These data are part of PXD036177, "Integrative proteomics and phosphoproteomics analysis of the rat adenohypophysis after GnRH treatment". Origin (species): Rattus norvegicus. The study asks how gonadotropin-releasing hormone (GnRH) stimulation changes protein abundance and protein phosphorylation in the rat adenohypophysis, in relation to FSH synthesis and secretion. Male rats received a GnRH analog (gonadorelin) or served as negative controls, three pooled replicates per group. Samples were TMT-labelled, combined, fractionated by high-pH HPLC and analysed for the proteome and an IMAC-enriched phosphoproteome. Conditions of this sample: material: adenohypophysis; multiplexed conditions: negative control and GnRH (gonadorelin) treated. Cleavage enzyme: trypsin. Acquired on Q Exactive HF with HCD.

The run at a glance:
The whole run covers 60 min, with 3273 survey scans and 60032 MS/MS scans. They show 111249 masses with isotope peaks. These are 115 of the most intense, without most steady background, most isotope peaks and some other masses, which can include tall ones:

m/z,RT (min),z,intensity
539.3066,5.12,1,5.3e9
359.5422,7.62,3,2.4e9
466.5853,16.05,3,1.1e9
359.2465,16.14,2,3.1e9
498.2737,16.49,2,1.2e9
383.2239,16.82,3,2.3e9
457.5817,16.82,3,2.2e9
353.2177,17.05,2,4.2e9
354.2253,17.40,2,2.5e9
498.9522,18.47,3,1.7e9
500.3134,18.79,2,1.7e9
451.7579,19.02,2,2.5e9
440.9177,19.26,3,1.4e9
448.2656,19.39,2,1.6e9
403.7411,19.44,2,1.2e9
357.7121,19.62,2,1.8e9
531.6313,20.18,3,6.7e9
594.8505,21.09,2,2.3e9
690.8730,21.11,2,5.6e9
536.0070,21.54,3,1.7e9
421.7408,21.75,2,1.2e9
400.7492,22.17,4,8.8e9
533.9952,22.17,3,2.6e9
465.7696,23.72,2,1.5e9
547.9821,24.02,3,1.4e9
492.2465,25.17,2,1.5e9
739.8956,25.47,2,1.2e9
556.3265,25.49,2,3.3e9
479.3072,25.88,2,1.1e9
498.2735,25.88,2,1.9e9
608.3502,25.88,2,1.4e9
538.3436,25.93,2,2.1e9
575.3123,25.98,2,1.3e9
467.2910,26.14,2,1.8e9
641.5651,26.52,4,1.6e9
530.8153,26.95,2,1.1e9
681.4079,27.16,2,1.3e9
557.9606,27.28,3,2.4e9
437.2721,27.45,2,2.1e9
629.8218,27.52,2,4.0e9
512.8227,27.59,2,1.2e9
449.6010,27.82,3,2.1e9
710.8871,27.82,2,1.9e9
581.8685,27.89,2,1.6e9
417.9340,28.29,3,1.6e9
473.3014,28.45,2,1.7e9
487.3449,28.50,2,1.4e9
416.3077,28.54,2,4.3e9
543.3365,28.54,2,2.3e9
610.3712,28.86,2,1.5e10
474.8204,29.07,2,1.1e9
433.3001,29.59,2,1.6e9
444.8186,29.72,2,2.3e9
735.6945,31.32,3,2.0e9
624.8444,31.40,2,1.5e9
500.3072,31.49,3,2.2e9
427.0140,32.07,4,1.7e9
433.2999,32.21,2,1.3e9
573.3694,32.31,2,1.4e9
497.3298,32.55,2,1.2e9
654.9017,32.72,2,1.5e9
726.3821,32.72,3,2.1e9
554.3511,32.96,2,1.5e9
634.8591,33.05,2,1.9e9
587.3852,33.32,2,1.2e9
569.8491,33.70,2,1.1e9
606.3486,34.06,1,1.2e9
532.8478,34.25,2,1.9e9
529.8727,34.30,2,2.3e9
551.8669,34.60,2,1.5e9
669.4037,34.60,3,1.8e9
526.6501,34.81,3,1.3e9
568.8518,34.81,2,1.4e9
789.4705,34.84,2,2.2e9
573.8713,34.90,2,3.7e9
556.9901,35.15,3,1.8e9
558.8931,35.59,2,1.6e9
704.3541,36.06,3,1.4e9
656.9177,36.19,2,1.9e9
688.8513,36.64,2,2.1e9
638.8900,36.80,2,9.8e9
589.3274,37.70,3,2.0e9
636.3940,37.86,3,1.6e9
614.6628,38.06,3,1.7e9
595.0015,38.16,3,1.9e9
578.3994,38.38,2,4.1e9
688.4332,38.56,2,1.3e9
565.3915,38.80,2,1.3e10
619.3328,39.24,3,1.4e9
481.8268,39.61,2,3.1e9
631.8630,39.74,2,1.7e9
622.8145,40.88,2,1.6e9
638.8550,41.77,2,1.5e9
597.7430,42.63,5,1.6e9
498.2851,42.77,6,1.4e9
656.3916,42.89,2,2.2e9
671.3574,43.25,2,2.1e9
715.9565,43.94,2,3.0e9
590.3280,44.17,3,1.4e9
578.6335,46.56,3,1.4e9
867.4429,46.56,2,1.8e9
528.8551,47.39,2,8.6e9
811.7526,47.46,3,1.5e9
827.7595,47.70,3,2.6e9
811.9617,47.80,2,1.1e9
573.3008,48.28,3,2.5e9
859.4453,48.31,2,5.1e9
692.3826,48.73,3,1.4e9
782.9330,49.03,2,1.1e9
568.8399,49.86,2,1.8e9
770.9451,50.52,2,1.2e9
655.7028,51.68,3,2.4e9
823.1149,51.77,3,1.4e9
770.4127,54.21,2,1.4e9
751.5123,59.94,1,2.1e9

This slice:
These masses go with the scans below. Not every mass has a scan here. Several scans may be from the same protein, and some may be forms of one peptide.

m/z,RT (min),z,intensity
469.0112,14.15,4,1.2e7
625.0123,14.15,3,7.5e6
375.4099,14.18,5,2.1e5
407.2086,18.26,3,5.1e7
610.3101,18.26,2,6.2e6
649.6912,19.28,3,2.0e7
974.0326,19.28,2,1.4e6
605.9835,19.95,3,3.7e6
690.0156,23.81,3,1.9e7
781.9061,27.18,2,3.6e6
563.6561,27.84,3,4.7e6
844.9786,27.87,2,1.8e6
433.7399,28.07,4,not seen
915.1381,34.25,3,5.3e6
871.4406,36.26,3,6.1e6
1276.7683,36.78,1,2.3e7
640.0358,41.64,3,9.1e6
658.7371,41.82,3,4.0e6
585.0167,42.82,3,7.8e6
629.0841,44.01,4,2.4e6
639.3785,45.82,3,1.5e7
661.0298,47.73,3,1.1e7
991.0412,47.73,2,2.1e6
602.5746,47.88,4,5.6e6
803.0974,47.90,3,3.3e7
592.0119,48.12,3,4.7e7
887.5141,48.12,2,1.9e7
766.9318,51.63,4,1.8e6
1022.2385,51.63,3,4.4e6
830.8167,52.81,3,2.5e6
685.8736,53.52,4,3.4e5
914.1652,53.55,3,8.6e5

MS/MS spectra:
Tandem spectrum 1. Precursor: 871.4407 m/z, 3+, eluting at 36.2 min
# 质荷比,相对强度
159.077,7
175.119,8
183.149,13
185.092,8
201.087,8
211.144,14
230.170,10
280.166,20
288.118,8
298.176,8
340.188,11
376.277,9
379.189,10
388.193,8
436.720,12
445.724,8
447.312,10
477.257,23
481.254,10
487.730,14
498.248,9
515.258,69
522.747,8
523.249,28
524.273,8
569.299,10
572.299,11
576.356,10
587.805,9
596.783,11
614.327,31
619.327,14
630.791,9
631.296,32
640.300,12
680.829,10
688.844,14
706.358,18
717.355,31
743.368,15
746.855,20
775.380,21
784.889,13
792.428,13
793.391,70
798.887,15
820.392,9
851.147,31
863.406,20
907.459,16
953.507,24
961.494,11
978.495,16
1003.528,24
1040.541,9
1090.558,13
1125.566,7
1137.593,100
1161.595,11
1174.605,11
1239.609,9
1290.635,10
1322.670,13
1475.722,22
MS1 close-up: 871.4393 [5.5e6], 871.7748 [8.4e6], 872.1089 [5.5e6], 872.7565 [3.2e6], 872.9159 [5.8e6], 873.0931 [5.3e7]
Marked peaks:
175.119  y1+ +R
515.258  y4+ +PNE
614.327  y5+ +V
743.368  y6+ +E
953.507  y8+ +PL
477.257  y8++
1040.541  y9+ +S
1137.593  y10+ +P
569.299  y10++
1322.670  y12+ +GQ
619.327  b5+
706.358  b6+ +S
793.391  b7+ +S
1003.528  b9+ +PL
1090.558  b10+ +S
1161.595  b11+ +A
1290.635  b12+ +E
1475.722  b14+ +GQ
717.355  y13-H2O++
775.380  b7-H2O+
159.077  int AS
183.149  int PL-CO
185.092  int SP
201.087  int AE
211.144  int PL
280.166  int SPL-H2O
288.118  int SAE
298.176  int SPL
340.188  int PLE
524.273  int PSPLE
230.170  intact tag
Match: [TMT6plex]-SSSGASSPLSAEGQPSPLEVPNER
Confidence: confident
From: Kinesin-like protein KIF1A (Kif1a, F1M4A4)

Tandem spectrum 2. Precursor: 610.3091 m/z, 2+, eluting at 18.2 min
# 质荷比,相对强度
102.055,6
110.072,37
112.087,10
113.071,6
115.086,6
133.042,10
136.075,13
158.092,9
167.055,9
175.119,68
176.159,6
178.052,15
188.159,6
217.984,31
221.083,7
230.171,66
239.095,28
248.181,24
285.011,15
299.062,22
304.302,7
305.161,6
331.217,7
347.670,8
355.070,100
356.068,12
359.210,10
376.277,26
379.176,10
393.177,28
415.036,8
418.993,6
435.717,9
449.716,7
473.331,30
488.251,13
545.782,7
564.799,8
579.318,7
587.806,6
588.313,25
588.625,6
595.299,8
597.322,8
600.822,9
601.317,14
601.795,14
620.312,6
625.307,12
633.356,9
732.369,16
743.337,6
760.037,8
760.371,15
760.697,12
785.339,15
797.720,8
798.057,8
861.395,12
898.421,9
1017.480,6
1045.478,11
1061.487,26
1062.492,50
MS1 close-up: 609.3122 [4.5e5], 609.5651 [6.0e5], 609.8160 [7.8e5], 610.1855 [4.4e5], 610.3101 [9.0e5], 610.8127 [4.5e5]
Marked peaks:
175.119  y1+ +R
595.299  y4+ +C[Carbamidomethyl]IF
732.369  y5+ +H
861.395  y6+ +E
359.210  b1+ +[TMT6plex]-E
488.251  b2+ +E
625.307  b3+ +H
785.339  b4+ +C[Carbamidomethyl]
393.177  b4++
898.421  b5+ +I
449.716  b5++
1045.478  b6+ +F
158.092  y1-NH3+
305.161  y2-NH3+
331.217  a1+
597.322  a3+
601.795  prec-NH3++
102.055  imm E
110.072  imm H
112.087  imm R-NH3
133.042  imm C(cam)
230.171  intact tag
Match: [TMT6plex]-EEHC[Carbamidomethyl]IFR
Confidence: confident
From: Kinesin-like protein KIF1A (Kif1a, F1M4A4) (or a close relative)

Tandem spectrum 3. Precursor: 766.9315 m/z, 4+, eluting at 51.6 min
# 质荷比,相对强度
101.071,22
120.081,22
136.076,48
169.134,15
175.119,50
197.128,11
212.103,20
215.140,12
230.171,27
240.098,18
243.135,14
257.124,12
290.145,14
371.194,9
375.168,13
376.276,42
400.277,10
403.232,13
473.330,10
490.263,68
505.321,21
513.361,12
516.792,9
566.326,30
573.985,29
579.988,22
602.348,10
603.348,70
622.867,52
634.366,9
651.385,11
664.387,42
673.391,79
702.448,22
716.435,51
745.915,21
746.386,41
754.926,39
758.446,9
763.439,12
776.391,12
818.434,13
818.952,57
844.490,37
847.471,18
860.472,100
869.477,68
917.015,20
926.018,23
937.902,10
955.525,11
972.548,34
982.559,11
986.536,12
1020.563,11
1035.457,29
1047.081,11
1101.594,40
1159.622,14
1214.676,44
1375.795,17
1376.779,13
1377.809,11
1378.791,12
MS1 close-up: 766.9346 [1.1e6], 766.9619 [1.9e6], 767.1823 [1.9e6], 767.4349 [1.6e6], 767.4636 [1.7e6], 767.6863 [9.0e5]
Marked peaks:
175.119  y1+ +R
290.145  y2+ +D
403.232  y3+ +I
490.263  y4+ +S
603.348  y5+ +L
716.435  y6+ +I
844.490  y7+ +Q
972.548  y8+ +Q
1101.594  y9+ +E
1214.676  y10+ +L
664.387  y11++ +I
860.472  y14++ +YQT
516.792  b5++
566.326  b6++ +V
622.867  b7++ +L
673.391  b8++ +T
754.926  b9++ +Y
818.952  b10++ +Q
869.477  b11++ +T
926.018  b12++ +I
982.559  b13++ +L
1047.081  b14++ +E
955.525  y8-NH3+
745.915  b9-H2O++
917.015  b12-H2O++
197.128  int LT-H2O
215.140  int LT
243.135  int LE
257.124  int QQ
371.194  int LEQ
101.071  imm Q
136.076  imm Y
230.171  intact tag
Match: [TMT6plex]-DK[TMT6plex]ENSVLTYQTILEQQILSIDR
Confidence: confident
From: Protein phosphatase 1L (Ppm1l, A6J5N2)

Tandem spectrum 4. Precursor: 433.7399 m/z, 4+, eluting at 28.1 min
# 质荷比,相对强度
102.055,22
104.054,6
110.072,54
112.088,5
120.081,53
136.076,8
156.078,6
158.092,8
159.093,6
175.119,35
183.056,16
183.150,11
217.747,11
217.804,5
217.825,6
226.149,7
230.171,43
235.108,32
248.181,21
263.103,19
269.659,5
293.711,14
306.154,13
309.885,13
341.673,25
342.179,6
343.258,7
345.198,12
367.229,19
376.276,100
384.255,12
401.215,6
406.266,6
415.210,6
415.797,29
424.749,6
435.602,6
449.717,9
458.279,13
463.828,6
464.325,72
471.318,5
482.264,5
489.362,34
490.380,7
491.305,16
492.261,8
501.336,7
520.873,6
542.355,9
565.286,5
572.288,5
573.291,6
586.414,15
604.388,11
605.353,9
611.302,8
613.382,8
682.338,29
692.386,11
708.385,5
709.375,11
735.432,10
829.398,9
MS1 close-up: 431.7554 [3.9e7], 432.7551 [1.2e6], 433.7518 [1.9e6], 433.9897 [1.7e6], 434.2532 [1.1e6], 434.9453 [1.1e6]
Marked peaks:
376.276  y1+ +K[TMT6plex]
489.362  y2+ +L
586.414  y3+ +P
293.711  y3++
367.229  b1+ +[TMT6plex]-H
611.302  b3+ +DE
306.154  b3++
682.338  b4+ +A
341.673  b4++
415.210  b5++ +F
449.717  b6-H2O++
102.055  imm E
110.072  imm H
120.081  imm F
230.171  intact tag
Match: [TMT6plex]-HDEAFSTEPLK[TMT6plex]
Confidence: confident
From: Kinesin-like protein KIF1A (Kif1a, F1M4A4) (or a close relative)

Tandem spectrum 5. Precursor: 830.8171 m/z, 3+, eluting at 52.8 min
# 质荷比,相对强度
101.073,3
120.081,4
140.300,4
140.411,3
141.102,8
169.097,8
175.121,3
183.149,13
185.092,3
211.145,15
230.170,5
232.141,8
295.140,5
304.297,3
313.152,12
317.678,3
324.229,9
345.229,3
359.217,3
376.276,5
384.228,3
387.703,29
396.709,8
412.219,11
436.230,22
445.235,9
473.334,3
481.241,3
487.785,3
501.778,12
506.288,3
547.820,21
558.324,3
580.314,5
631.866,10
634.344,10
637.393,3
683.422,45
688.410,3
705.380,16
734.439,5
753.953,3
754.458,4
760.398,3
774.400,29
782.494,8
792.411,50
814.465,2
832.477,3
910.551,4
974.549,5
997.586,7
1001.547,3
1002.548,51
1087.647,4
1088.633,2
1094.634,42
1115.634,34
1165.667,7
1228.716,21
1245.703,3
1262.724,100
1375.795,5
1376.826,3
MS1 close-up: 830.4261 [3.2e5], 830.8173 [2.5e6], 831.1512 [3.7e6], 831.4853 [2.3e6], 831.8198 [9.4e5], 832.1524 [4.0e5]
Marked peaks:
175.121  y1+ +R
232.141  y2+ +G
345.229  y3+ +L
683.422  y6+ +PQL
782.494  y7+ +V
910.551  y8+ +Q
997.586  y9+ +S
1094.634  y10+ +P
547.820  y10++
1165.667  y11+ +A
1262.724  y12+ +P
631.866  y12++
1375.795  y13+ +L
688.410  y13++
359.217  b1+ +[TMT6plex]-E
506.288  b2+ +F
634.344  b3+ +Q
705.380  b4+ +A
792.411  b5+ +S
1002.548  b7+ +PL
1115.634  b8+ +L
1228.716  b9+ +L
1245.703  y12-NH3+
774.400  b5-H2O+
974.549  a7+
141.102  int PA-CO
169.097  int PA
183.149  int PL-CO
185.092  int SP
211.145  int PL
295.140  int PSQ-H2O
313.152  int PSQ
324.229  int PLL
412.219  int PSQV
481.241  int PAPSQ
580.314  int PAPSQV
120.081  imm F
230.170  intact tag
Match: [TMT6plex]-EFQASPLLLPAPSQVPQLLGR
Confidence: confident
From: Coiled-coil domain-containing protein 22 (Ccdc22, P86182)

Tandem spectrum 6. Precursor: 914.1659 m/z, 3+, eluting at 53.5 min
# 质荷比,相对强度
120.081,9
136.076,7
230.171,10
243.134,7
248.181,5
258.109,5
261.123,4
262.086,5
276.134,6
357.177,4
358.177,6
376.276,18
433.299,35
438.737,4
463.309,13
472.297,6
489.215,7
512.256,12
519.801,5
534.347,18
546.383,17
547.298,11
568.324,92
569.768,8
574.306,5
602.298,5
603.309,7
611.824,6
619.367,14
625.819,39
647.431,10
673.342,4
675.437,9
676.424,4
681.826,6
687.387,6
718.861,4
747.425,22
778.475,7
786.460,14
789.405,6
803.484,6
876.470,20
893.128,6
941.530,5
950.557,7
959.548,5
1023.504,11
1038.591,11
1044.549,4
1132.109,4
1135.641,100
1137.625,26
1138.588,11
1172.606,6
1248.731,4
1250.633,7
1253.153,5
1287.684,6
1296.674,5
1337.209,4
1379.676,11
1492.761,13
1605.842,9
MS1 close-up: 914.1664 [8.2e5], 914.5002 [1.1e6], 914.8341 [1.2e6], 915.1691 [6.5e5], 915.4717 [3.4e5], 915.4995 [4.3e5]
Marked peaks:
376.276  y1+ +K[TMT6plex]
463.309  y2+ +S
534.347  y3+ +A
647.431  y4+ +I
778.475  y5+ +M
941.530  y6+ +Y
1038.591  y7+ +P
519.801  y7++
1135.641  y8+ +P
568.324  y8++
1248.731  y9+ +I
472.297  b2+ +[TMT6plex]-EL
619.367  b3+ +F
747.425  b4+ +Q
876.470  b5+ +E
1023.504  b6+ +M[Oxidation]
1250.633  b8+ +NI
1379.676  b9+ +E
1492.761  b10+ +L
1605.842  b11+ +I
243.134  int IE
258.109  int QE
261.123  int PY
262.086  int M[Oxidation]N
276.134  int FQ
357.177  int NIE
358.177  int PPY
489.215  int PPYM
673.342  int PPYMIA
120.081  imm F
136.076  imm Y
230.171  intact tag
Match: [TMT6plex]-ELFQEM[Oxidation]NIELIPPYMIASK[TMT6plex]
Confidence: confident
From: Actin-like protein 6A (Actl6a, Q4KM87)

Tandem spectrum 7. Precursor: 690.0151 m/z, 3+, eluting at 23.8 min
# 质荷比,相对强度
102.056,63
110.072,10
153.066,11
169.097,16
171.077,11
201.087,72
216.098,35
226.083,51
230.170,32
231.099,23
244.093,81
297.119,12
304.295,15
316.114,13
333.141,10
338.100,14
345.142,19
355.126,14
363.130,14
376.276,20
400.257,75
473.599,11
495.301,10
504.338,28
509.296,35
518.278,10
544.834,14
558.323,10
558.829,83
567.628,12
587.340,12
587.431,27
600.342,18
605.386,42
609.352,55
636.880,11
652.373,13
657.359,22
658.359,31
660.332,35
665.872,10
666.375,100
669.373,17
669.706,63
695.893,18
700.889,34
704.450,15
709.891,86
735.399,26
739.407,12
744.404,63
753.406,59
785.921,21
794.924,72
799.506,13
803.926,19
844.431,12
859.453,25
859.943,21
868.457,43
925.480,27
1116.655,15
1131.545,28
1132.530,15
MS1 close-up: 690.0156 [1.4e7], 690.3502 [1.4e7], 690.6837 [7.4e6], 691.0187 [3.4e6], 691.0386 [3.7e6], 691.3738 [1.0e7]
Marked peaks:
333.141  y3+ +NEA
587.431  b1+ +[TMT6plex]-K[TMT6plex]
799.506  b3+ +PD
400.257  b3++
509.296  b5++ +SM
1116.655  b6+ +V
558.829  b6++
609.352  b7++ +T
666.375  b8++ +N
709.891  b9++ +S
753.406  b10++ +S
803.926  b11++ +T
868.457  b12++ +E
925.480  b13++ +N
201.087  y2-H2O+
316.114  y3-NH3+
600.342  b7-H2O++
657.359  b8-H2O++
700.889  b9-H2O++
744.404  b10-H2O++
794.924  b11-H2O++
859.453  b12-H2O++
859.943  b12-NH3++
216.098  int TN
226.083  int EN-H2O
231.099  int TE
244.093  int EN
345.142  int TEN
102.056  imm E
230.170  intact tag
Match: [TMT6plex]-K[TMT6plex]PDSMVTNSSTENEA
Confidence: confident
From: Cytoplasmic dynein 1 light intermediate chain 2 (Dync1li2, Q62698)

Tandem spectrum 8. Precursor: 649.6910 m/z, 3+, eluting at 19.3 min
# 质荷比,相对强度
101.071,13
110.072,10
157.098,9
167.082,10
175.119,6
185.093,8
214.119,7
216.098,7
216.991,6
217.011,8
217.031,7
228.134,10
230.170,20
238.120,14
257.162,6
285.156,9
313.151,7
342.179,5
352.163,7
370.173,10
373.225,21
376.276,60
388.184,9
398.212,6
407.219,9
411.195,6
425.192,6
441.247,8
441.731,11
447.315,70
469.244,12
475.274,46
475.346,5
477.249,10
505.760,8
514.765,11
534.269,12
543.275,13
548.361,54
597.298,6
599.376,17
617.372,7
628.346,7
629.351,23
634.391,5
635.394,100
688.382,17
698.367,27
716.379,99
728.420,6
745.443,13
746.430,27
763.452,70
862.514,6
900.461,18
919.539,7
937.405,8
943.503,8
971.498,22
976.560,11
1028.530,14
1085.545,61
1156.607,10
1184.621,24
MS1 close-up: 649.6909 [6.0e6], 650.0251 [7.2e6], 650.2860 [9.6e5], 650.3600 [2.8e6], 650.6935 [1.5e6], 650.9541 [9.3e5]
Marked peaks:
376.276  y1+ +K[TMT6plex]
447.315  y2+ +A
548.361  y3+ +T
635.394  y4+ +S
763.452  y5+ +Q
862.514  y6+ +V
919.539  y7+ +G
976.560  y8+ +G
688.382  y13++
475.274  b3+ +[TMT6plex]-TGS
629.351  b5+ +PG
716.379  b6+ +S
900.461  b8+ +PS
971.498  b9+ +A
1028.530  b10+ +G
1085.545  b11+ +G
1184.621  b12+ +V
617.372  y4-H2O+
745.443  y5-H2O+
746.430  y5-NH3+
373.225  y5-H2O++
698.367  b6-H2O+
943.503  a9+
157.098  int GV
167.082  int SP-H2O
185.093  int SP
214.119  int GGV
216.098  int QS
228.134  int VQ
285.156  int GVQ
313.151  int PSAG
342.179  int GGVQ
370.173  int PSAGG
388.184  int QSTA
469.244  int PSAGGV
101.071  imm Q
230.170  intact tag
Match: [TMT6plex]-TGSPGSPSAGGVQSTAK[TMT6plex]
Confidence: confident
From: Cytoplasmic dynein 1 light intermediate chain 2 (Dync1li2, Q62698)

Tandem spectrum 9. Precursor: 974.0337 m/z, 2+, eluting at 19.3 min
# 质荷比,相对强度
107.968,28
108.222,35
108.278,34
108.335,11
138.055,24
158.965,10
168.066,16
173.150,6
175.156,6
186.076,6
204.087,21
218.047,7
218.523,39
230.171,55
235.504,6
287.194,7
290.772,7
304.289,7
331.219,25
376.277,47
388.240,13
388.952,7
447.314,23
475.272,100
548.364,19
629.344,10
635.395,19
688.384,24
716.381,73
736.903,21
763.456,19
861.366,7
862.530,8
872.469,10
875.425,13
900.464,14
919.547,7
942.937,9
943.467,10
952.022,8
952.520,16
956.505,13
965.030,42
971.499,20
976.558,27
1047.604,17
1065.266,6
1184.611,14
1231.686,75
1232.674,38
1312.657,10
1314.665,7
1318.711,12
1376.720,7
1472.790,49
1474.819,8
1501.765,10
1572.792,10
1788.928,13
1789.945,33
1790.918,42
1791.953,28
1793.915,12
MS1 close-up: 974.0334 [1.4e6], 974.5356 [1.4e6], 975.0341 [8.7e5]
Same neutral mass as scan 8, at another charge and at about the same time. Shared peaks include scan 8's y2+, y3+, y4+, y5+, y6+, y7+, y8+ and y13++.
Marked peaks:
376.277  y1+ +K[TMT6plex]
447.314  y2+ +A
548.364  y3+ +T
635.395  y4+ +S
763.456  y5+ +Q
862.530  y6+ +V
919.547  y7+ +G
976.558  y8+ +G
1047.604  y9+ +A
1231.686  y11+ +PS
1318.711  y12+ +S
688.384  y13++ +G
1472.790  y14+ +P
736.903  y14++
331.219  b1+ +[TMT6plex]-T
388.240  b2+ +G
475.272  b3+ +S
629.344  b5+ +PG
716.381  b6+ +S
900.464  b8+ +PS
971.499  b9+ +A
1184.611  b12+ +GGV
1312.657  b13+ +Q
872.469  a8+
965.030  prec-H2O++
230.171  intact tag
Match: [TMT6plex]-TGSPGSPSAGGVQSTAK[TMT6plex]
Confidence: confident
From: Cytoplasmic dynein 1 light intermediate chain 2 (Dync1li2, Q62698)

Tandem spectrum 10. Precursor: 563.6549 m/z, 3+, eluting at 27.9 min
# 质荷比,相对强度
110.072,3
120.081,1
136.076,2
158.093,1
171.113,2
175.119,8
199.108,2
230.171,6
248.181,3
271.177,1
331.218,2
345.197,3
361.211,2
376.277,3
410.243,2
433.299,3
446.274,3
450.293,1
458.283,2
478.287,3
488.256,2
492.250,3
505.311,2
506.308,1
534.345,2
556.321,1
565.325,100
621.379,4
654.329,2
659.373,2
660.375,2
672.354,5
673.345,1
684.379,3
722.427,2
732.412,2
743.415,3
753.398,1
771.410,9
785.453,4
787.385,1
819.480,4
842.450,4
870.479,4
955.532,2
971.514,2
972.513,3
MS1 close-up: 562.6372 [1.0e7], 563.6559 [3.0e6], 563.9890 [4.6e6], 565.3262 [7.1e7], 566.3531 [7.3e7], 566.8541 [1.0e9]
Marked peaks:
376.277  y1+ +K[TMT6plex]
433.299  y2+ +G
534.345  y3+ +T
621.379  y4+ +S
722.427  y5+ +T
819.480  y6+ +P
410.243  y6++
488.256  b2+ +[TMT6plex]-EE
771.410  b5+ +PSV
870.479  b6+ +V
654.329  b4-H2O+
753.398  b5-H2O+
331.218  a1+
743.415  a5+
230.171  intact tag
Match: [TMT6plex]-EEPSVVPTSTGK[TMT6plex]
Confidence: confident
From: RGD1560158 (Predicted), isoform CRA_b (Ndufaf2, A6I5J8)

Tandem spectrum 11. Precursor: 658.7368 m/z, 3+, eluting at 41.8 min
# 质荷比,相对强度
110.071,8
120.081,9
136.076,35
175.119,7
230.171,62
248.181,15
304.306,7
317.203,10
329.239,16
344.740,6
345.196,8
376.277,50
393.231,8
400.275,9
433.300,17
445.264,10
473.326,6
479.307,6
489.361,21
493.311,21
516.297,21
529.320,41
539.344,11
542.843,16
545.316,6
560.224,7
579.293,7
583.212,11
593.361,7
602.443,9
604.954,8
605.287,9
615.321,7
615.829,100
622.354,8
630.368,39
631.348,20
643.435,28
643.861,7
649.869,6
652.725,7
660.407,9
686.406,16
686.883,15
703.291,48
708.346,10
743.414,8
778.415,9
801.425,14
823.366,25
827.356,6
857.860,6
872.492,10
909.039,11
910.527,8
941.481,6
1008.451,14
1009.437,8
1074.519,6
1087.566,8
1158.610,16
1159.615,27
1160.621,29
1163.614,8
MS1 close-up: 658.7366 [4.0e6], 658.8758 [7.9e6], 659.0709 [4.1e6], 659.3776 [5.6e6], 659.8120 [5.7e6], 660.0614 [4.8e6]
Marked peaks:
376.277  y1+ +K[TMT6plex]
489.361  y2+ +L
602.443  y3+ +I
643.861  y9++
344.740  b2++ +[TMT6plex]-K[TMT6plex]T
622.354  b7++
686.883  b8++ +E
743.414  b9++ +I
652.725  prec-H2O+++
230.171  intact tag
Match: [TMT6plex]-K[TMT6plex]TPPTMEEILK[TMT6plex]
Confidence: fairly confident
From: RGD1560158 (Predicted), isoform CRA_b (Ndufaf2, A6I5J8)

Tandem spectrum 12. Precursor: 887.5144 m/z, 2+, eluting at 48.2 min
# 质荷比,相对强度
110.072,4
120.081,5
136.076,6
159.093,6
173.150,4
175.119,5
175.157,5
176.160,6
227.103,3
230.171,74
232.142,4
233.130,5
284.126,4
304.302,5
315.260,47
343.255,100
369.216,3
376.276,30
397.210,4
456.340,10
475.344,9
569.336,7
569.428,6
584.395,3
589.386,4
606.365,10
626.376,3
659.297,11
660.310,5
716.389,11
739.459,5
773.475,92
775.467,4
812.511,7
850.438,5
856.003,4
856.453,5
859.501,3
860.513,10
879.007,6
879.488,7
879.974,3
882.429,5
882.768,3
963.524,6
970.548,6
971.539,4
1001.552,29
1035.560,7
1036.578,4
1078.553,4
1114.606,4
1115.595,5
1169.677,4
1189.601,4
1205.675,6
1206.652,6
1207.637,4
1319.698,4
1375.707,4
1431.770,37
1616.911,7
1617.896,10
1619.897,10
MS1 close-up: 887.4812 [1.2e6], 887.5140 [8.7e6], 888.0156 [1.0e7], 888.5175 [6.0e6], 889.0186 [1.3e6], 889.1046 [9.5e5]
Marked peaks:
376.276  y1+ +K[TMT6plex]
475.344  y2+ +V
589.386  y3+ +N
773.475  y5+ +PS
1035.560  y7+ +FD
1205.675  y9+ +GL
1431.770  y11+ +PE
716.389  y11++
343.255  b1+ +[TMT6plex]-I
626.376  b4+ +PEG
739.459  b5+ +L
1001.552  b7+ +FD
315.260  a1+
879.007  prec-NH3++
227.103  int PE
284.126  int PEG
397.210  int PEGL
120.081  imm F
230.171  intact tag
Match: [TMT6plex]-IPEGLFDPSNVK[TMT6plex]
Confidence: confident
From: Actin-like protein 6A (Actl6a, Q4KM87)

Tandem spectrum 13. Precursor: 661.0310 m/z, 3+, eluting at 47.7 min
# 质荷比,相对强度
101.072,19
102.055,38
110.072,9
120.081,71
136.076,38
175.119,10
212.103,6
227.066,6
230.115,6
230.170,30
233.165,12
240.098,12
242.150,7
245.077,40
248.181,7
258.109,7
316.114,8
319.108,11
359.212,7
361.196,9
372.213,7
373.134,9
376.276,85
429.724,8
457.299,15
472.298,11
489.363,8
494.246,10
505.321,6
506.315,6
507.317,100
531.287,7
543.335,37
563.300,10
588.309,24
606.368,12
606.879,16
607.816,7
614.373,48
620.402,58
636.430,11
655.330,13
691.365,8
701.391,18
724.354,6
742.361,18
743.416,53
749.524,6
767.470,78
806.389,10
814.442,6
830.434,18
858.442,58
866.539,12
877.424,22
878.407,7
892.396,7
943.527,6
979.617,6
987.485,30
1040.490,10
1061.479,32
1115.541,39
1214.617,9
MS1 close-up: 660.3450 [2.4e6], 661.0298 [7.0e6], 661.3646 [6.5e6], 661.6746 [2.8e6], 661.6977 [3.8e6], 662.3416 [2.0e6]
Marked peaks:
376.276  y1+ +K[TMT6plex]
507.317  y2+ +M
620.402  y3+ +L
767.470  y4+ +F
866.539  y5+ +V
359.212  b1+ +[TMT6plex]-E
472.298  b2+ +L
543.335  b3+ +A
614.373  b4+ +A
743.416  b5+ +E
858.442  b6+ +D
987.485  b7+ +E
1115.541  b8+ +Q
1214.617  b9+ +V
227.066  int ED-H2O
230.115  int EQ-CO
240.098  int EQ-H2O
245.077  int ED
258.109  int EQ
316.114  int AED
373.134  int DEQ
101.072  imm Q
102.055  imm E
120.081  imm F
230.170  intact tag
Match: [TMT6plex]-ELAAEDEQVFLMK[TMT6plex]
Confidence: confident
From: Cytoplasmic dynein 1 light intermediate chain 2 (Dync1li2, Q62698)

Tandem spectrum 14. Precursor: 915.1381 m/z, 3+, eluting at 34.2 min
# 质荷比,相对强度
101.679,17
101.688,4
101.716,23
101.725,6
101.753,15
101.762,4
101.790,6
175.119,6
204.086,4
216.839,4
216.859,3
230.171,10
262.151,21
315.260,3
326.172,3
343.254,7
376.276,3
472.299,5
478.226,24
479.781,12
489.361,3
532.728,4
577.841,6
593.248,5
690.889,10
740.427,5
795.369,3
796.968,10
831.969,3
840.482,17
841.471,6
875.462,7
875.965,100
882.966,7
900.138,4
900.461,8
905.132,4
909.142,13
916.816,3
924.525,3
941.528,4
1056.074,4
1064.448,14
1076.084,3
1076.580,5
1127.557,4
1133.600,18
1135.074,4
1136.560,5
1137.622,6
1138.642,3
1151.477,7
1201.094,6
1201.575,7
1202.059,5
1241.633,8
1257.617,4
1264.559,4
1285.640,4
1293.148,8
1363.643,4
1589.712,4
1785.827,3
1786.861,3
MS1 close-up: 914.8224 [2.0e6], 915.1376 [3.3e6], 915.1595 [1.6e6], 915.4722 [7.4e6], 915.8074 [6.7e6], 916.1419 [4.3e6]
Marked peaks:
175.119  y1+ +R
262.151  y2+ +S
478.226  y4+ +SE
593.248  y5+ +D
1064.448  y10+
532.728  y10++
1151.477  y11+ +S
1264.559  y12+ +L
1363.643  y13+ +V
1589.712  y15+ +PE
795.369  y15++
1785.827  y17+ +PV
1136.560  y21++
1201.094  y22++ +E
343.254  b1+ +[TMT6plex]-L
472.299  b2+ +E
479.781  b6++
577.841  b8++ +PV
690.889  b10++ +PE
740.427  b11++ +V
796.968  b12++ +L
840.482  b13++ +S
924.525  b15++ +PA
1076.084  b18++ +SSE
1133.600  b19++ +D
1241.633  b21++ +SE
1127.557  y21-H2O++
941.528  b6-NH3+
831.969  b13-NH3++
315.260  a1+
909.142  prec-H2O+++
326.172  int VPE
230.171  intact tag
1076.580  b18++ M+1
Match: [TMT6plex]-LETTQRPVPEVLSPASSEDSESR
Confidence: confident
From: Kinesin-like protein KIF1A (Kif1a, F1M4A4)

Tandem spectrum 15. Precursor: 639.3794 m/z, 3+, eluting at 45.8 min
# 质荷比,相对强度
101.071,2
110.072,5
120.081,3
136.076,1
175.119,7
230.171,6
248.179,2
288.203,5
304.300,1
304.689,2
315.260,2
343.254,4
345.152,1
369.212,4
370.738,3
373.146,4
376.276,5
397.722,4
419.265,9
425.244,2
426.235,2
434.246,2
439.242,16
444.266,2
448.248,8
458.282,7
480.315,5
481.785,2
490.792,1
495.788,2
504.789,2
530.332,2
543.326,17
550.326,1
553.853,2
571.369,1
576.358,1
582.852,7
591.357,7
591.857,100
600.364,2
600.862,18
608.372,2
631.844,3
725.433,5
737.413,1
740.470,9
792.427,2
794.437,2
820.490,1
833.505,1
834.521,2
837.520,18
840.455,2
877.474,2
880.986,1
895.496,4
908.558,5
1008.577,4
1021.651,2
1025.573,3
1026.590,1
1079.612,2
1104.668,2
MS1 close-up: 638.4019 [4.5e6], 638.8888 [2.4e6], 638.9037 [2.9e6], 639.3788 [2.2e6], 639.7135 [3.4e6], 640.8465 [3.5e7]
Marked peaks:
175.119  y1+ +R
288.203  y2+ +L
530.332  y4+ +LE
740.470  y6+ +PI
370.738  y6++
837.520  y7+ +P
419.265  y7++
908.558  y8+ +A
1021.651  y9+ +L
343.254  b1+ +[TMT6plex]-L
480.315  b2+ +H
608.372  b3+ +Q
304.689  b3++
737.413  b4+ +E
369.212  b4++
794.437  b5+ +G
397.722  b5++
895.496  b6+ +T
448.248  b6++
1008.577  b7+ +L
504.789  b7++
1079.612  b8+ +A
820.490  y7-NH3+
1104.668  y10-H2O+
877.474  b6-H2O+
439.242  b6-H2O++
495.788  b7-H2O++
315.260  a1+
550.326  int PPILE
101.071  imm Q
110.072  imm H
230.171  intact tag
Match: [TMT6plex]-LHQEGTLAPPILELR
Confidence: confident
From: Engulfment and cell motility protein 3 (Elmo3, Q499U2)

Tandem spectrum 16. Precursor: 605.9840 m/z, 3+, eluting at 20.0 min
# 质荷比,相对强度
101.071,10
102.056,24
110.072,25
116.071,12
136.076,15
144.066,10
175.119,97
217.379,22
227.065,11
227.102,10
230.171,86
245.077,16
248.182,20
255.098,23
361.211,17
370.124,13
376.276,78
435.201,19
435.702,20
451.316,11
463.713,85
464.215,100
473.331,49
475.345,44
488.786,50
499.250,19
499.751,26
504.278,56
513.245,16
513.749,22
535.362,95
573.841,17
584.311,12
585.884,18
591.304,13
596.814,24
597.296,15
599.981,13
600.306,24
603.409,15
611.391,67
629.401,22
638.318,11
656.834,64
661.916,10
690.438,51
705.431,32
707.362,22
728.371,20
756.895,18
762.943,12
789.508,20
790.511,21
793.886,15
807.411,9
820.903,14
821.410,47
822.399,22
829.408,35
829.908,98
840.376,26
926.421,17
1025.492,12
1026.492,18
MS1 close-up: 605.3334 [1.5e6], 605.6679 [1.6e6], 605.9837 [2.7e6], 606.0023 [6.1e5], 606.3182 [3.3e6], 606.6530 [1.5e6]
Marked peaks:
175.119  y1+ +R
504.278  y4+ +TVE
488.786  y6++ +K[TMT6plex]D
728.371  y10++
361.211  b1+ +[TMT6plex]-M
638.318  b3+ +YN
840.376  b5+ +SD
656.834  b7++ +K[TMT6plex]D
707.362  b8++ +T
756.895  b9++ +V
821.410  b10++ +E
599.981  prec-H2O+++
600.306  prec-NH3+++
102.056  imm E
136.076  imm Y
230.171  intact tag
Match: [TMT6plex]-MYNSDK[TMT6plex]DTVER
Confidence: confident
From: Kinesin-like protein KIF1A (Kif1a, F1M4A4)

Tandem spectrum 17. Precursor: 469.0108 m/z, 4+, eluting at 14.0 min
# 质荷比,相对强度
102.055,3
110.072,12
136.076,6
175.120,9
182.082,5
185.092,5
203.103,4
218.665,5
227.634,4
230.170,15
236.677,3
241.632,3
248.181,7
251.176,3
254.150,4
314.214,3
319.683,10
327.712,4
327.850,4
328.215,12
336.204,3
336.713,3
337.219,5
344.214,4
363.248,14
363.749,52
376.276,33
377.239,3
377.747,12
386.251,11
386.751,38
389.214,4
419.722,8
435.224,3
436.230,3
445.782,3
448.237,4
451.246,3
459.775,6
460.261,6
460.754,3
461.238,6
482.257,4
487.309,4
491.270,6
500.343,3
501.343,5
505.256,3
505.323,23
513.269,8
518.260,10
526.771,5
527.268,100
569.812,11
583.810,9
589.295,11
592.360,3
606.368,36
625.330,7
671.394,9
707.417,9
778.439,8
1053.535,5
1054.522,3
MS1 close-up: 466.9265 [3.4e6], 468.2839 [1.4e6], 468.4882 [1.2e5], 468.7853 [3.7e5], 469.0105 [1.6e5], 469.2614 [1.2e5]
Marked peaks:
376.276  y1+ +K[TMT6plex]
505.323  y2+ +E
606.368  y3+ +T
707.417  y4+ +T
319.683  b3++ +[TMT6plex]-RHD
419.722  b5++ +AE
1053.535  b7+ +TN
527.268  b7++
583.810  b8++ +I
487.309  y2-H2O+
461.238  b6-H2O++
518.260  b7-H2O++
625.330  b9-H2O++
185.092  int TT-H2O
203.103  int TT
102.055  imm E
110.072  imm H
230.170  intact tag
Match: [TMT6plex]-RHDAETNITTEK[TMT6plex]
Confidence: confident
From: Kinesin-like protein KIF1A (Kif1a, F1M4A4)

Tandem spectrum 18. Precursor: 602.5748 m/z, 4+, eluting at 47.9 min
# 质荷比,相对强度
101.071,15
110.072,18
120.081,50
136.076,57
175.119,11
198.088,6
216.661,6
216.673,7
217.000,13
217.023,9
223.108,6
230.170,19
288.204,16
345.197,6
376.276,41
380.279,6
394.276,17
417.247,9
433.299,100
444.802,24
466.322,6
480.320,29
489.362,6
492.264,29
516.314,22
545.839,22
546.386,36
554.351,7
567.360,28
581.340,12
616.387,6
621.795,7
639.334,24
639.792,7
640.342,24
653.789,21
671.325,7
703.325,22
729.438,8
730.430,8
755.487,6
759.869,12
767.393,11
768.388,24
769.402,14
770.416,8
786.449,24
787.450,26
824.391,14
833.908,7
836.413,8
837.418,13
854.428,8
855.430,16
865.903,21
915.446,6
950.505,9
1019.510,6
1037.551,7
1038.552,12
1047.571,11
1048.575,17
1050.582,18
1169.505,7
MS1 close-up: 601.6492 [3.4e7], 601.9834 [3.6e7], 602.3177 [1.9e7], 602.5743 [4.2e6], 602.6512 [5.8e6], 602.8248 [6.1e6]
Marked peaks:
376.276  y1+ +K[TMT6plex]
433.299  y2+ +G
546.386  y3+ +I
1169.505  b8+
653.789  b9++ +H
703.325  b10++ +V
759.869  b11++ +I
824.391  b12++ +E
865.903  b13-H2O++
101.071  imm Q
110.072  imm H
136.076  imm Y
230.170  intact tag
Match: [TMT6plex]-GSNDM[Oxidation]QYQHVIETLIGK[TMT6plex]
Confidence: confident
From: T-complex protein 1 subunit epsilon (Cct5, Q68FQ0)

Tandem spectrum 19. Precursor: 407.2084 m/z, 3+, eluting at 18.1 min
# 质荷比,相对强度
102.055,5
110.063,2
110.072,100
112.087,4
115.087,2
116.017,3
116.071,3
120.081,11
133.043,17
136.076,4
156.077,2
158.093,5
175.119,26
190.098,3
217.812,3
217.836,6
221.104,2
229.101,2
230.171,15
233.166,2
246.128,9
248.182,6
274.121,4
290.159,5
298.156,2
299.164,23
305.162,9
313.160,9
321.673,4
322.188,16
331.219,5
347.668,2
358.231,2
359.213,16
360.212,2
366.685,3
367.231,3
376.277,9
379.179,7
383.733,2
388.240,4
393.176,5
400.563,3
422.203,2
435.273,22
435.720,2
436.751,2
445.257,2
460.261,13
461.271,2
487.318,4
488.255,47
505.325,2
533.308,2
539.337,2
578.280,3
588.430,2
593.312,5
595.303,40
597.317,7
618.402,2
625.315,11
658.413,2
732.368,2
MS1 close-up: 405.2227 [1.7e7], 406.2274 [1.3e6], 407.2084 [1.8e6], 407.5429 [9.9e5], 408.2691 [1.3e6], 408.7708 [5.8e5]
The same neutral mass as scan 2, in a different charge state and at about the same time. Shared peaks include scan 2's b1+, b2+, b3+, b4++, y1+, y4+ and y5+.
Marked peaks:
175.119  y1+ +R
322.188  y2+ +F
435.273  y3+ +I
595.303  y4+ +C[Carbamidomethyl]
298.156  y4++
732.368  y5+ +H
366.685  y5++
359.213  b1+ +[TMT6plex]-E
488.255  b2+ +E
625.315  b3+ +H
313.160  b3++
393.176  b4++ +C[Carbamidomethyl]
158.093  y1-NH3+
305.162  y2-NH3+
578.280  y4-NH3+
422.203  y6-H2O++
331.219  a1+
460.261  a2+
597.317  a3+
246.128  int C[Carbamidomethyl]I-CO
274.121  int C[Carbamidomethyl]I
102.055  imm E
110.072  imm H
112.087  imm R-NH3
120.081  imm F
133.043  imm C(cam)
230.171  intact tag
Match: [TMT6plex]-EEHC[Carbamidomethyl]IFR
Confidence: confident
From: Kinesin-like protein KIF1A (Kif1a, F1M4A4) (or a close relative)

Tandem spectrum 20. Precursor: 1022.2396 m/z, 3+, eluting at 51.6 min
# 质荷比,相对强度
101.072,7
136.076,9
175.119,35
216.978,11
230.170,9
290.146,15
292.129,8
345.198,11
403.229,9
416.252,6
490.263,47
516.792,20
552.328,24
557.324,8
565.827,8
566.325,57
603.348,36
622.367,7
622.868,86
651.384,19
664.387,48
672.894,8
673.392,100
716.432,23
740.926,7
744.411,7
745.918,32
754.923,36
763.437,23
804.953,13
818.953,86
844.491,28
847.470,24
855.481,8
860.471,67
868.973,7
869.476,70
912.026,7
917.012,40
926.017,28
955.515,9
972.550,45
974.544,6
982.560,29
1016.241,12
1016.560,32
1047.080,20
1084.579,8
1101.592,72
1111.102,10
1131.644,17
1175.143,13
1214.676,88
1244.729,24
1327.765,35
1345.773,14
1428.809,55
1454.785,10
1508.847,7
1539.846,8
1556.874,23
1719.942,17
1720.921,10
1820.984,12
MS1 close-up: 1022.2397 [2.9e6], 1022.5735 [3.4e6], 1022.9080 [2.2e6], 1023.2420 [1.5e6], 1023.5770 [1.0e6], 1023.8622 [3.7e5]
The same neutral mass as scan 3, in a different charge state and at about the same time. Shared peaks include that scan's y5+, y6+, y7+, y8+, y9+, y10+, y11++ and y14++.
Marked peaks:
175.119  y1+ +R
290.146  y2+ +D
403.229  y3+ +I
490.263  y4+ +S
603.348  y5+ +L
716.432  y6+ +I
844.491  y7+ +Q
972.550  y8+ +Q
1101.592  y9+ +E
1214.676  y10+ +L
1327.765  y11+ +I
664.387  y11++
1428.809  y12+ +T
1556.874  y13+ +Q
1719.942  y14+ +Y
860.471  y14++
1820.984  y15+ +T
345.198  b1+ +[TMT6plex]-D
416.252  b3++ +K[TMT6plex]E
516.792  b5++ +NS
1131.644  b6+ +V
566.325  b6++
1244.729  b7+ +L
622.868  b7++
1345.773  b8+ +T
673.392  b8++
1508.847  b9+ +Y
754.923  b9++
818.953  b10++ +Q
869.476  b11++ +T
926.017  b12++ +I
982.560  b13++ +L
1047.080  b14++ +E
1111.102  b15++ +Q
1175.143  b16++ +Q
955.515  y8-NH3+
1539.846  y13-NH3+
557.324  b6-H2O++
745.918  b9-H2O++
1720.921  b11-NH3+
917.012  b12-H2O++
1016.241  prec-H2O+++
1016.560  prec-NH3+++
292.129  int YQ
101.072  imm Q
136.076  imm Y
230.170  intact tag
Match: [TMT6plex]-DK[TMT6plex]ENSVLTYQTILEQQILSIDR
Confidence: confident
From: Protein phosphatase 1L (Ppm1l, A6J5N2)

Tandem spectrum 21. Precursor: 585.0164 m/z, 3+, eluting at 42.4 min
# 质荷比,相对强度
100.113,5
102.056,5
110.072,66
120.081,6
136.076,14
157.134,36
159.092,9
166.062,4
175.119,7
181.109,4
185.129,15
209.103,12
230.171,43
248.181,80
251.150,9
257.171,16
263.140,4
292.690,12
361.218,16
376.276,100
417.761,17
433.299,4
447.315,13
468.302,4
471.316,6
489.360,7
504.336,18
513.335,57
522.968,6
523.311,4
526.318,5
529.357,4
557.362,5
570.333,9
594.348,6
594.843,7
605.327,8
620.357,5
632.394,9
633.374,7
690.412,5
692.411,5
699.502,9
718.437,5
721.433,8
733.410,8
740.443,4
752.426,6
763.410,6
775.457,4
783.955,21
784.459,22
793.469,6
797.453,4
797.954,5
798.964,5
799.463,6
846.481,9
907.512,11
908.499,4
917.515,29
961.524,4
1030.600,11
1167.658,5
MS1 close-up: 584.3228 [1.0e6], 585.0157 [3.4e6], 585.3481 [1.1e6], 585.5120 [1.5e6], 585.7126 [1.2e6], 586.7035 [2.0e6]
Marked peaks:
376.276  y1+ +K[TMT6plex]
447.315  y2+ +A
504.336  y3+ +G
632.394  y4+ +Q
529.357  b3+ +[TMT6plex]-LVS
793.469  b5+ +YT
907.512  b6+ +N
775.457  b5-H2O+
136.076  imm Y
230.171  intact tag
Match: [TMT6plex]-LVSYTNLTQGAK[TMT6plex]
Confidence: confident
From: Solute carrier family 12 member 4 (Slc12a4, Q63632)

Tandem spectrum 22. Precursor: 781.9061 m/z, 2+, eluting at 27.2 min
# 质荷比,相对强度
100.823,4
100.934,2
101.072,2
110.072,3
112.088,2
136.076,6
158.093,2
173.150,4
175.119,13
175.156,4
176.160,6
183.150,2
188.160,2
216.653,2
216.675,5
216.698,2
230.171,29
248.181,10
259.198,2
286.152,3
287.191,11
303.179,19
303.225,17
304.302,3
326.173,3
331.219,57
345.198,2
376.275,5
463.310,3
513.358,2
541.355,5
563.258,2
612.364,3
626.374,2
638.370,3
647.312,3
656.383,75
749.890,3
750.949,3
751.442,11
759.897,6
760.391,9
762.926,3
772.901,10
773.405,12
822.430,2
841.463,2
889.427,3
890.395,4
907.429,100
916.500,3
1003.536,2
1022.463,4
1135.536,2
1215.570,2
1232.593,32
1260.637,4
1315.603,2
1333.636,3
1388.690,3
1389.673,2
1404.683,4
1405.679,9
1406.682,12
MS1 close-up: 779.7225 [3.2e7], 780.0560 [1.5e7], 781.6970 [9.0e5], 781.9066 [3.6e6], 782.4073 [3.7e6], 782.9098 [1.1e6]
Marked peaks:
175.119  y1+ +R
303.179  y2+ +Q
647.312  y5+ +SQE
907.429  y7+ +PY
1022.463  y8+ +D
1135.536  y9+ +L
1232.593  y10+ +P
331.219  b1+ +[TMT6plex]-T
541.355  b3+ +PL
656.383  b4+ +D
916.500  b6+ +PY
1003.536  b7+ +S
1260.637  b9+ +QE
1388.690  b10+ +Q
158.093  y1-NH3+
286.152  y2-NH3+
890.395  y7-NH3+
1215.570  y10-NH3+
638.370  b4-H2O+
303.225  a1+
513.358  a3+
772.901  prec-H2O++
326.173  int PLD
101.072  imm Q
112.088  imm R-NH3
136.076  imm Y
230.171  intact tag
773.405  prec-H2O++ M+1
Match: [TMT6plex]-TPLDPYSQEQR
Confidence: confident
From: Engulfment and cell motility protein 3 (Elmo3, Q499U2)

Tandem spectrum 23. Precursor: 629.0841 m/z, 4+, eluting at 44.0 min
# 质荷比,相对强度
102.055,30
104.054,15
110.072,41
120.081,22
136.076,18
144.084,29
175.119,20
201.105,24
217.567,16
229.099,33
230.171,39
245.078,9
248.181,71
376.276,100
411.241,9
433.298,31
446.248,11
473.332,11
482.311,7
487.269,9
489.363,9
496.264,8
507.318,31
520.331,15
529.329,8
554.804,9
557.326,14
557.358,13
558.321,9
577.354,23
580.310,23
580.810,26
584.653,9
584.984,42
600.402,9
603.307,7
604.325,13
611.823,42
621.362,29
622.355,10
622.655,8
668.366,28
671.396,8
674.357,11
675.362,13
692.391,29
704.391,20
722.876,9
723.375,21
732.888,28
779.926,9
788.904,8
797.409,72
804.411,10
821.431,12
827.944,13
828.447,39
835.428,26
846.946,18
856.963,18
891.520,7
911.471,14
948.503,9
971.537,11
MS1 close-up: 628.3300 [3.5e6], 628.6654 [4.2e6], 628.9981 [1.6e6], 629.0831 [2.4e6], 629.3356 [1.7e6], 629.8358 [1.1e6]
Marked peaks:
376.276  y1+ +K[TMT6plex]
507.318  y2+ +M
621.362  y3+ +N
692.391  y4+ +A
821.431  y5+ +E
487.269  b2+ +[TMT6plex]-EQ
671.396  b4+ +LA
971.537  b7+ +SVN
554.804  b8++ +H
611.823  b9++ +N
668.366  b10++ +I
732.888  b11++ +E
797.409  b12++ +E
846.946  b13++ +V
911.471  b14++ +E
804.411  y5-NH3+
603.307  b9-NH3++
788.904  b12-NH3++
102.055  imm E
104.054  imm M
110.072  imm H
230.171  intact tag
Match: [TMT6plex]-EQLASVNHNIEEVEANMK[TMT6plex]
Confidence: confident
From: Coiled-coil domain-containing protein 22 (Ccdc22, P86182)

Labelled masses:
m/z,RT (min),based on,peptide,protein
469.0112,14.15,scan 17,[TMT6plex]-RHDAETNITTEK[TMT6plex],Kif1a
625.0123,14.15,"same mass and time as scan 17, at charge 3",[TMT6plex]-RHDAETNITTEK[TMT6plex],Kif1a
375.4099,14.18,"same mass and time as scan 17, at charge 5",[TMT6plex]-RHDAETNITTEK[TMT6plex],Kif1a
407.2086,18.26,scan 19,[TMT6plex]-EEHC[Carbamidomethyl]IFR,Kif1a (or a close relative)
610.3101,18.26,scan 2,[TMT6plex]-EEHC[Carbamidomethyl]IFR,Kif1a (or a close relative)
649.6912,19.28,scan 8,[TMT6plex]-TGSPGSPSAGGVQSTAK[TMT6plex],Dync1li2
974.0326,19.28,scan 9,[TMT6plex]-TGSPGSPSAGGVQSTAK[TMT6plex],Dync1li2
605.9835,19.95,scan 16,[TMT6plex]-MYNSDK[TMT6plex]DTVER,Kif1a
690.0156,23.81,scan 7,[TMT6plex]-K[TMT6plex]PDSMVTNSSTENEA,Dync1li2
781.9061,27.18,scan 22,[TMT6plex]-TPLDPYSQEQR,Elmo3
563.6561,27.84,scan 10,[TMT6plex]-EEPSVVPTSTGK[TMT6plex],Ndufaf2
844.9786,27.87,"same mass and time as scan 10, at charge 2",[TMT6plex]-EEPSVVPTSTGK[TMT6plex],Ndufaf2
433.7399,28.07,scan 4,[TMT6plex]-HDEAFSTEPLK[TMT6plex],Kif1a (or a close relative)
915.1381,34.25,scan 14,[TMT6plex]-LETTQRPVPEVLSPASSEDSESR,Kif1a
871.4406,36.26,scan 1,[TMT6plex]-SSSGASSPLSAEGQPSPLEVPNER,Kif1a
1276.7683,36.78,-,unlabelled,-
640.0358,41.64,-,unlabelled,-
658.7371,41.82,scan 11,[TMT6plex]-K[TMT6plex]TPPTMEEILK[TMT6plex],Ndufaf2
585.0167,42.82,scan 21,[TMT6plex]-LVSYTNLTQGAK[TMT6plex],Slc12a4
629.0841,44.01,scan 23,[TMT6plex]-EQLASVNHNIEEVEANMK[TMT6plex],Ccdc22
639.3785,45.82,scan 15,[TMT6plex]-LHQEGTLAPPILELR,Elmo3
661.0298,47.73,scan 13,[TMT6plex]-ELAAEDEQVFLMK[TMT6plex],Dync1li2
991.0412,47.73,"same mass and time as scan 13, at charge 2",[TMT6plex]-ELAAEDEQVFLMK[TMT6plex],Dync1li2
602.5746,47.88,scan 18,[TMT6plex]-GSNDM[Oxidation]QYQHVIETLIGK[TMT6plex],Cct5
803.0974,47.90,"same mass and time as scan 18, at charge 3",[TMT6plex]-GSNDM[Oxidation]QYQHVIETLIGK[TMT6plex],Cct5
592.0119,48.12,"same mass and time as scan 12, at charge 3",[TMT6plex]-IPEGLFDPSNVK[TMT6plex],Actl6a
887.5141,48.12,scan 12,[TMT6plex]-IPEGLFDPSNVK[TMT6plex],Actl6a
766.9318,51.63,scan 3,[TMT6plex]-DK[TMT6plex]ENSVLTYQTILEQQILSIDR,Ppm1l
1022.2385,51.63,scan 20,[TMT6plex]-DK[TMT6plex]ENSVLTYQTILEQQILSIDR,Ppm1l
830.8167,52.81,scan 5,[TMT6plex]-EFQASPLLLPAPSQVPQLLGR,Ccdc22
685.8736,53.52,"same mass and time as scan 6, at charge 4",[TMT6plex]-ELFQEM[Oxidation]NIELIPPYMIASK[TMT6plex],Actl6a
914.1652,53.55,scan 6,[TMT6plex]-ELFQEM[Oxidation]NIELIPPYMIASK[TMT6plex],Actl6a

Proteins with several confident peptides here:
- Scans 1, 2, 4, 14, 16, 17 and 19: 6 peptides of Kinesin-like protein KIF1A (Kif1a, F1M4A4). These scans cover residues 229-240, 547-553, 1037-1047, 1418-1464 and 1623-1633 of its 1707 residues. 2 of the peptides could also come from a close relative.
- Scans 5 and 23: 2 peptides of Coiled-coil domain-containing protein 22 (Ccdc22, P86182). These scans cover residues 182-202 and 339-356 of its 627 residues.
- Scans 6 and 12: 2 peptides of Actin-like protein 6A (Actl6a, Q4KM87). These scans cover residues 208-226 and 304-315 of its 429 residues.
- Scans 7, 8, 9 and 13: 3 peptides of Cytoplasmic dynein 1 light intermediate chain 2 (Dync1li2, Q62698). These scans cover residues 353-365, 427-443 and 483-497 of its 497 residues.
- Scans 10 and 11: 2 peptides of RGD1560158 (Predicted), isoform CRA_b (Ndufaf2, A6I5J8). These scans cover residues 80-90 and 140-151 of its 166 residues.
- Scans 15 and 22: 2 peptides of Engulfment and cell motility protein 3 (Elmo3, Q499U2). These scans cover residues 299-309 and 510-524 of its 720 residues.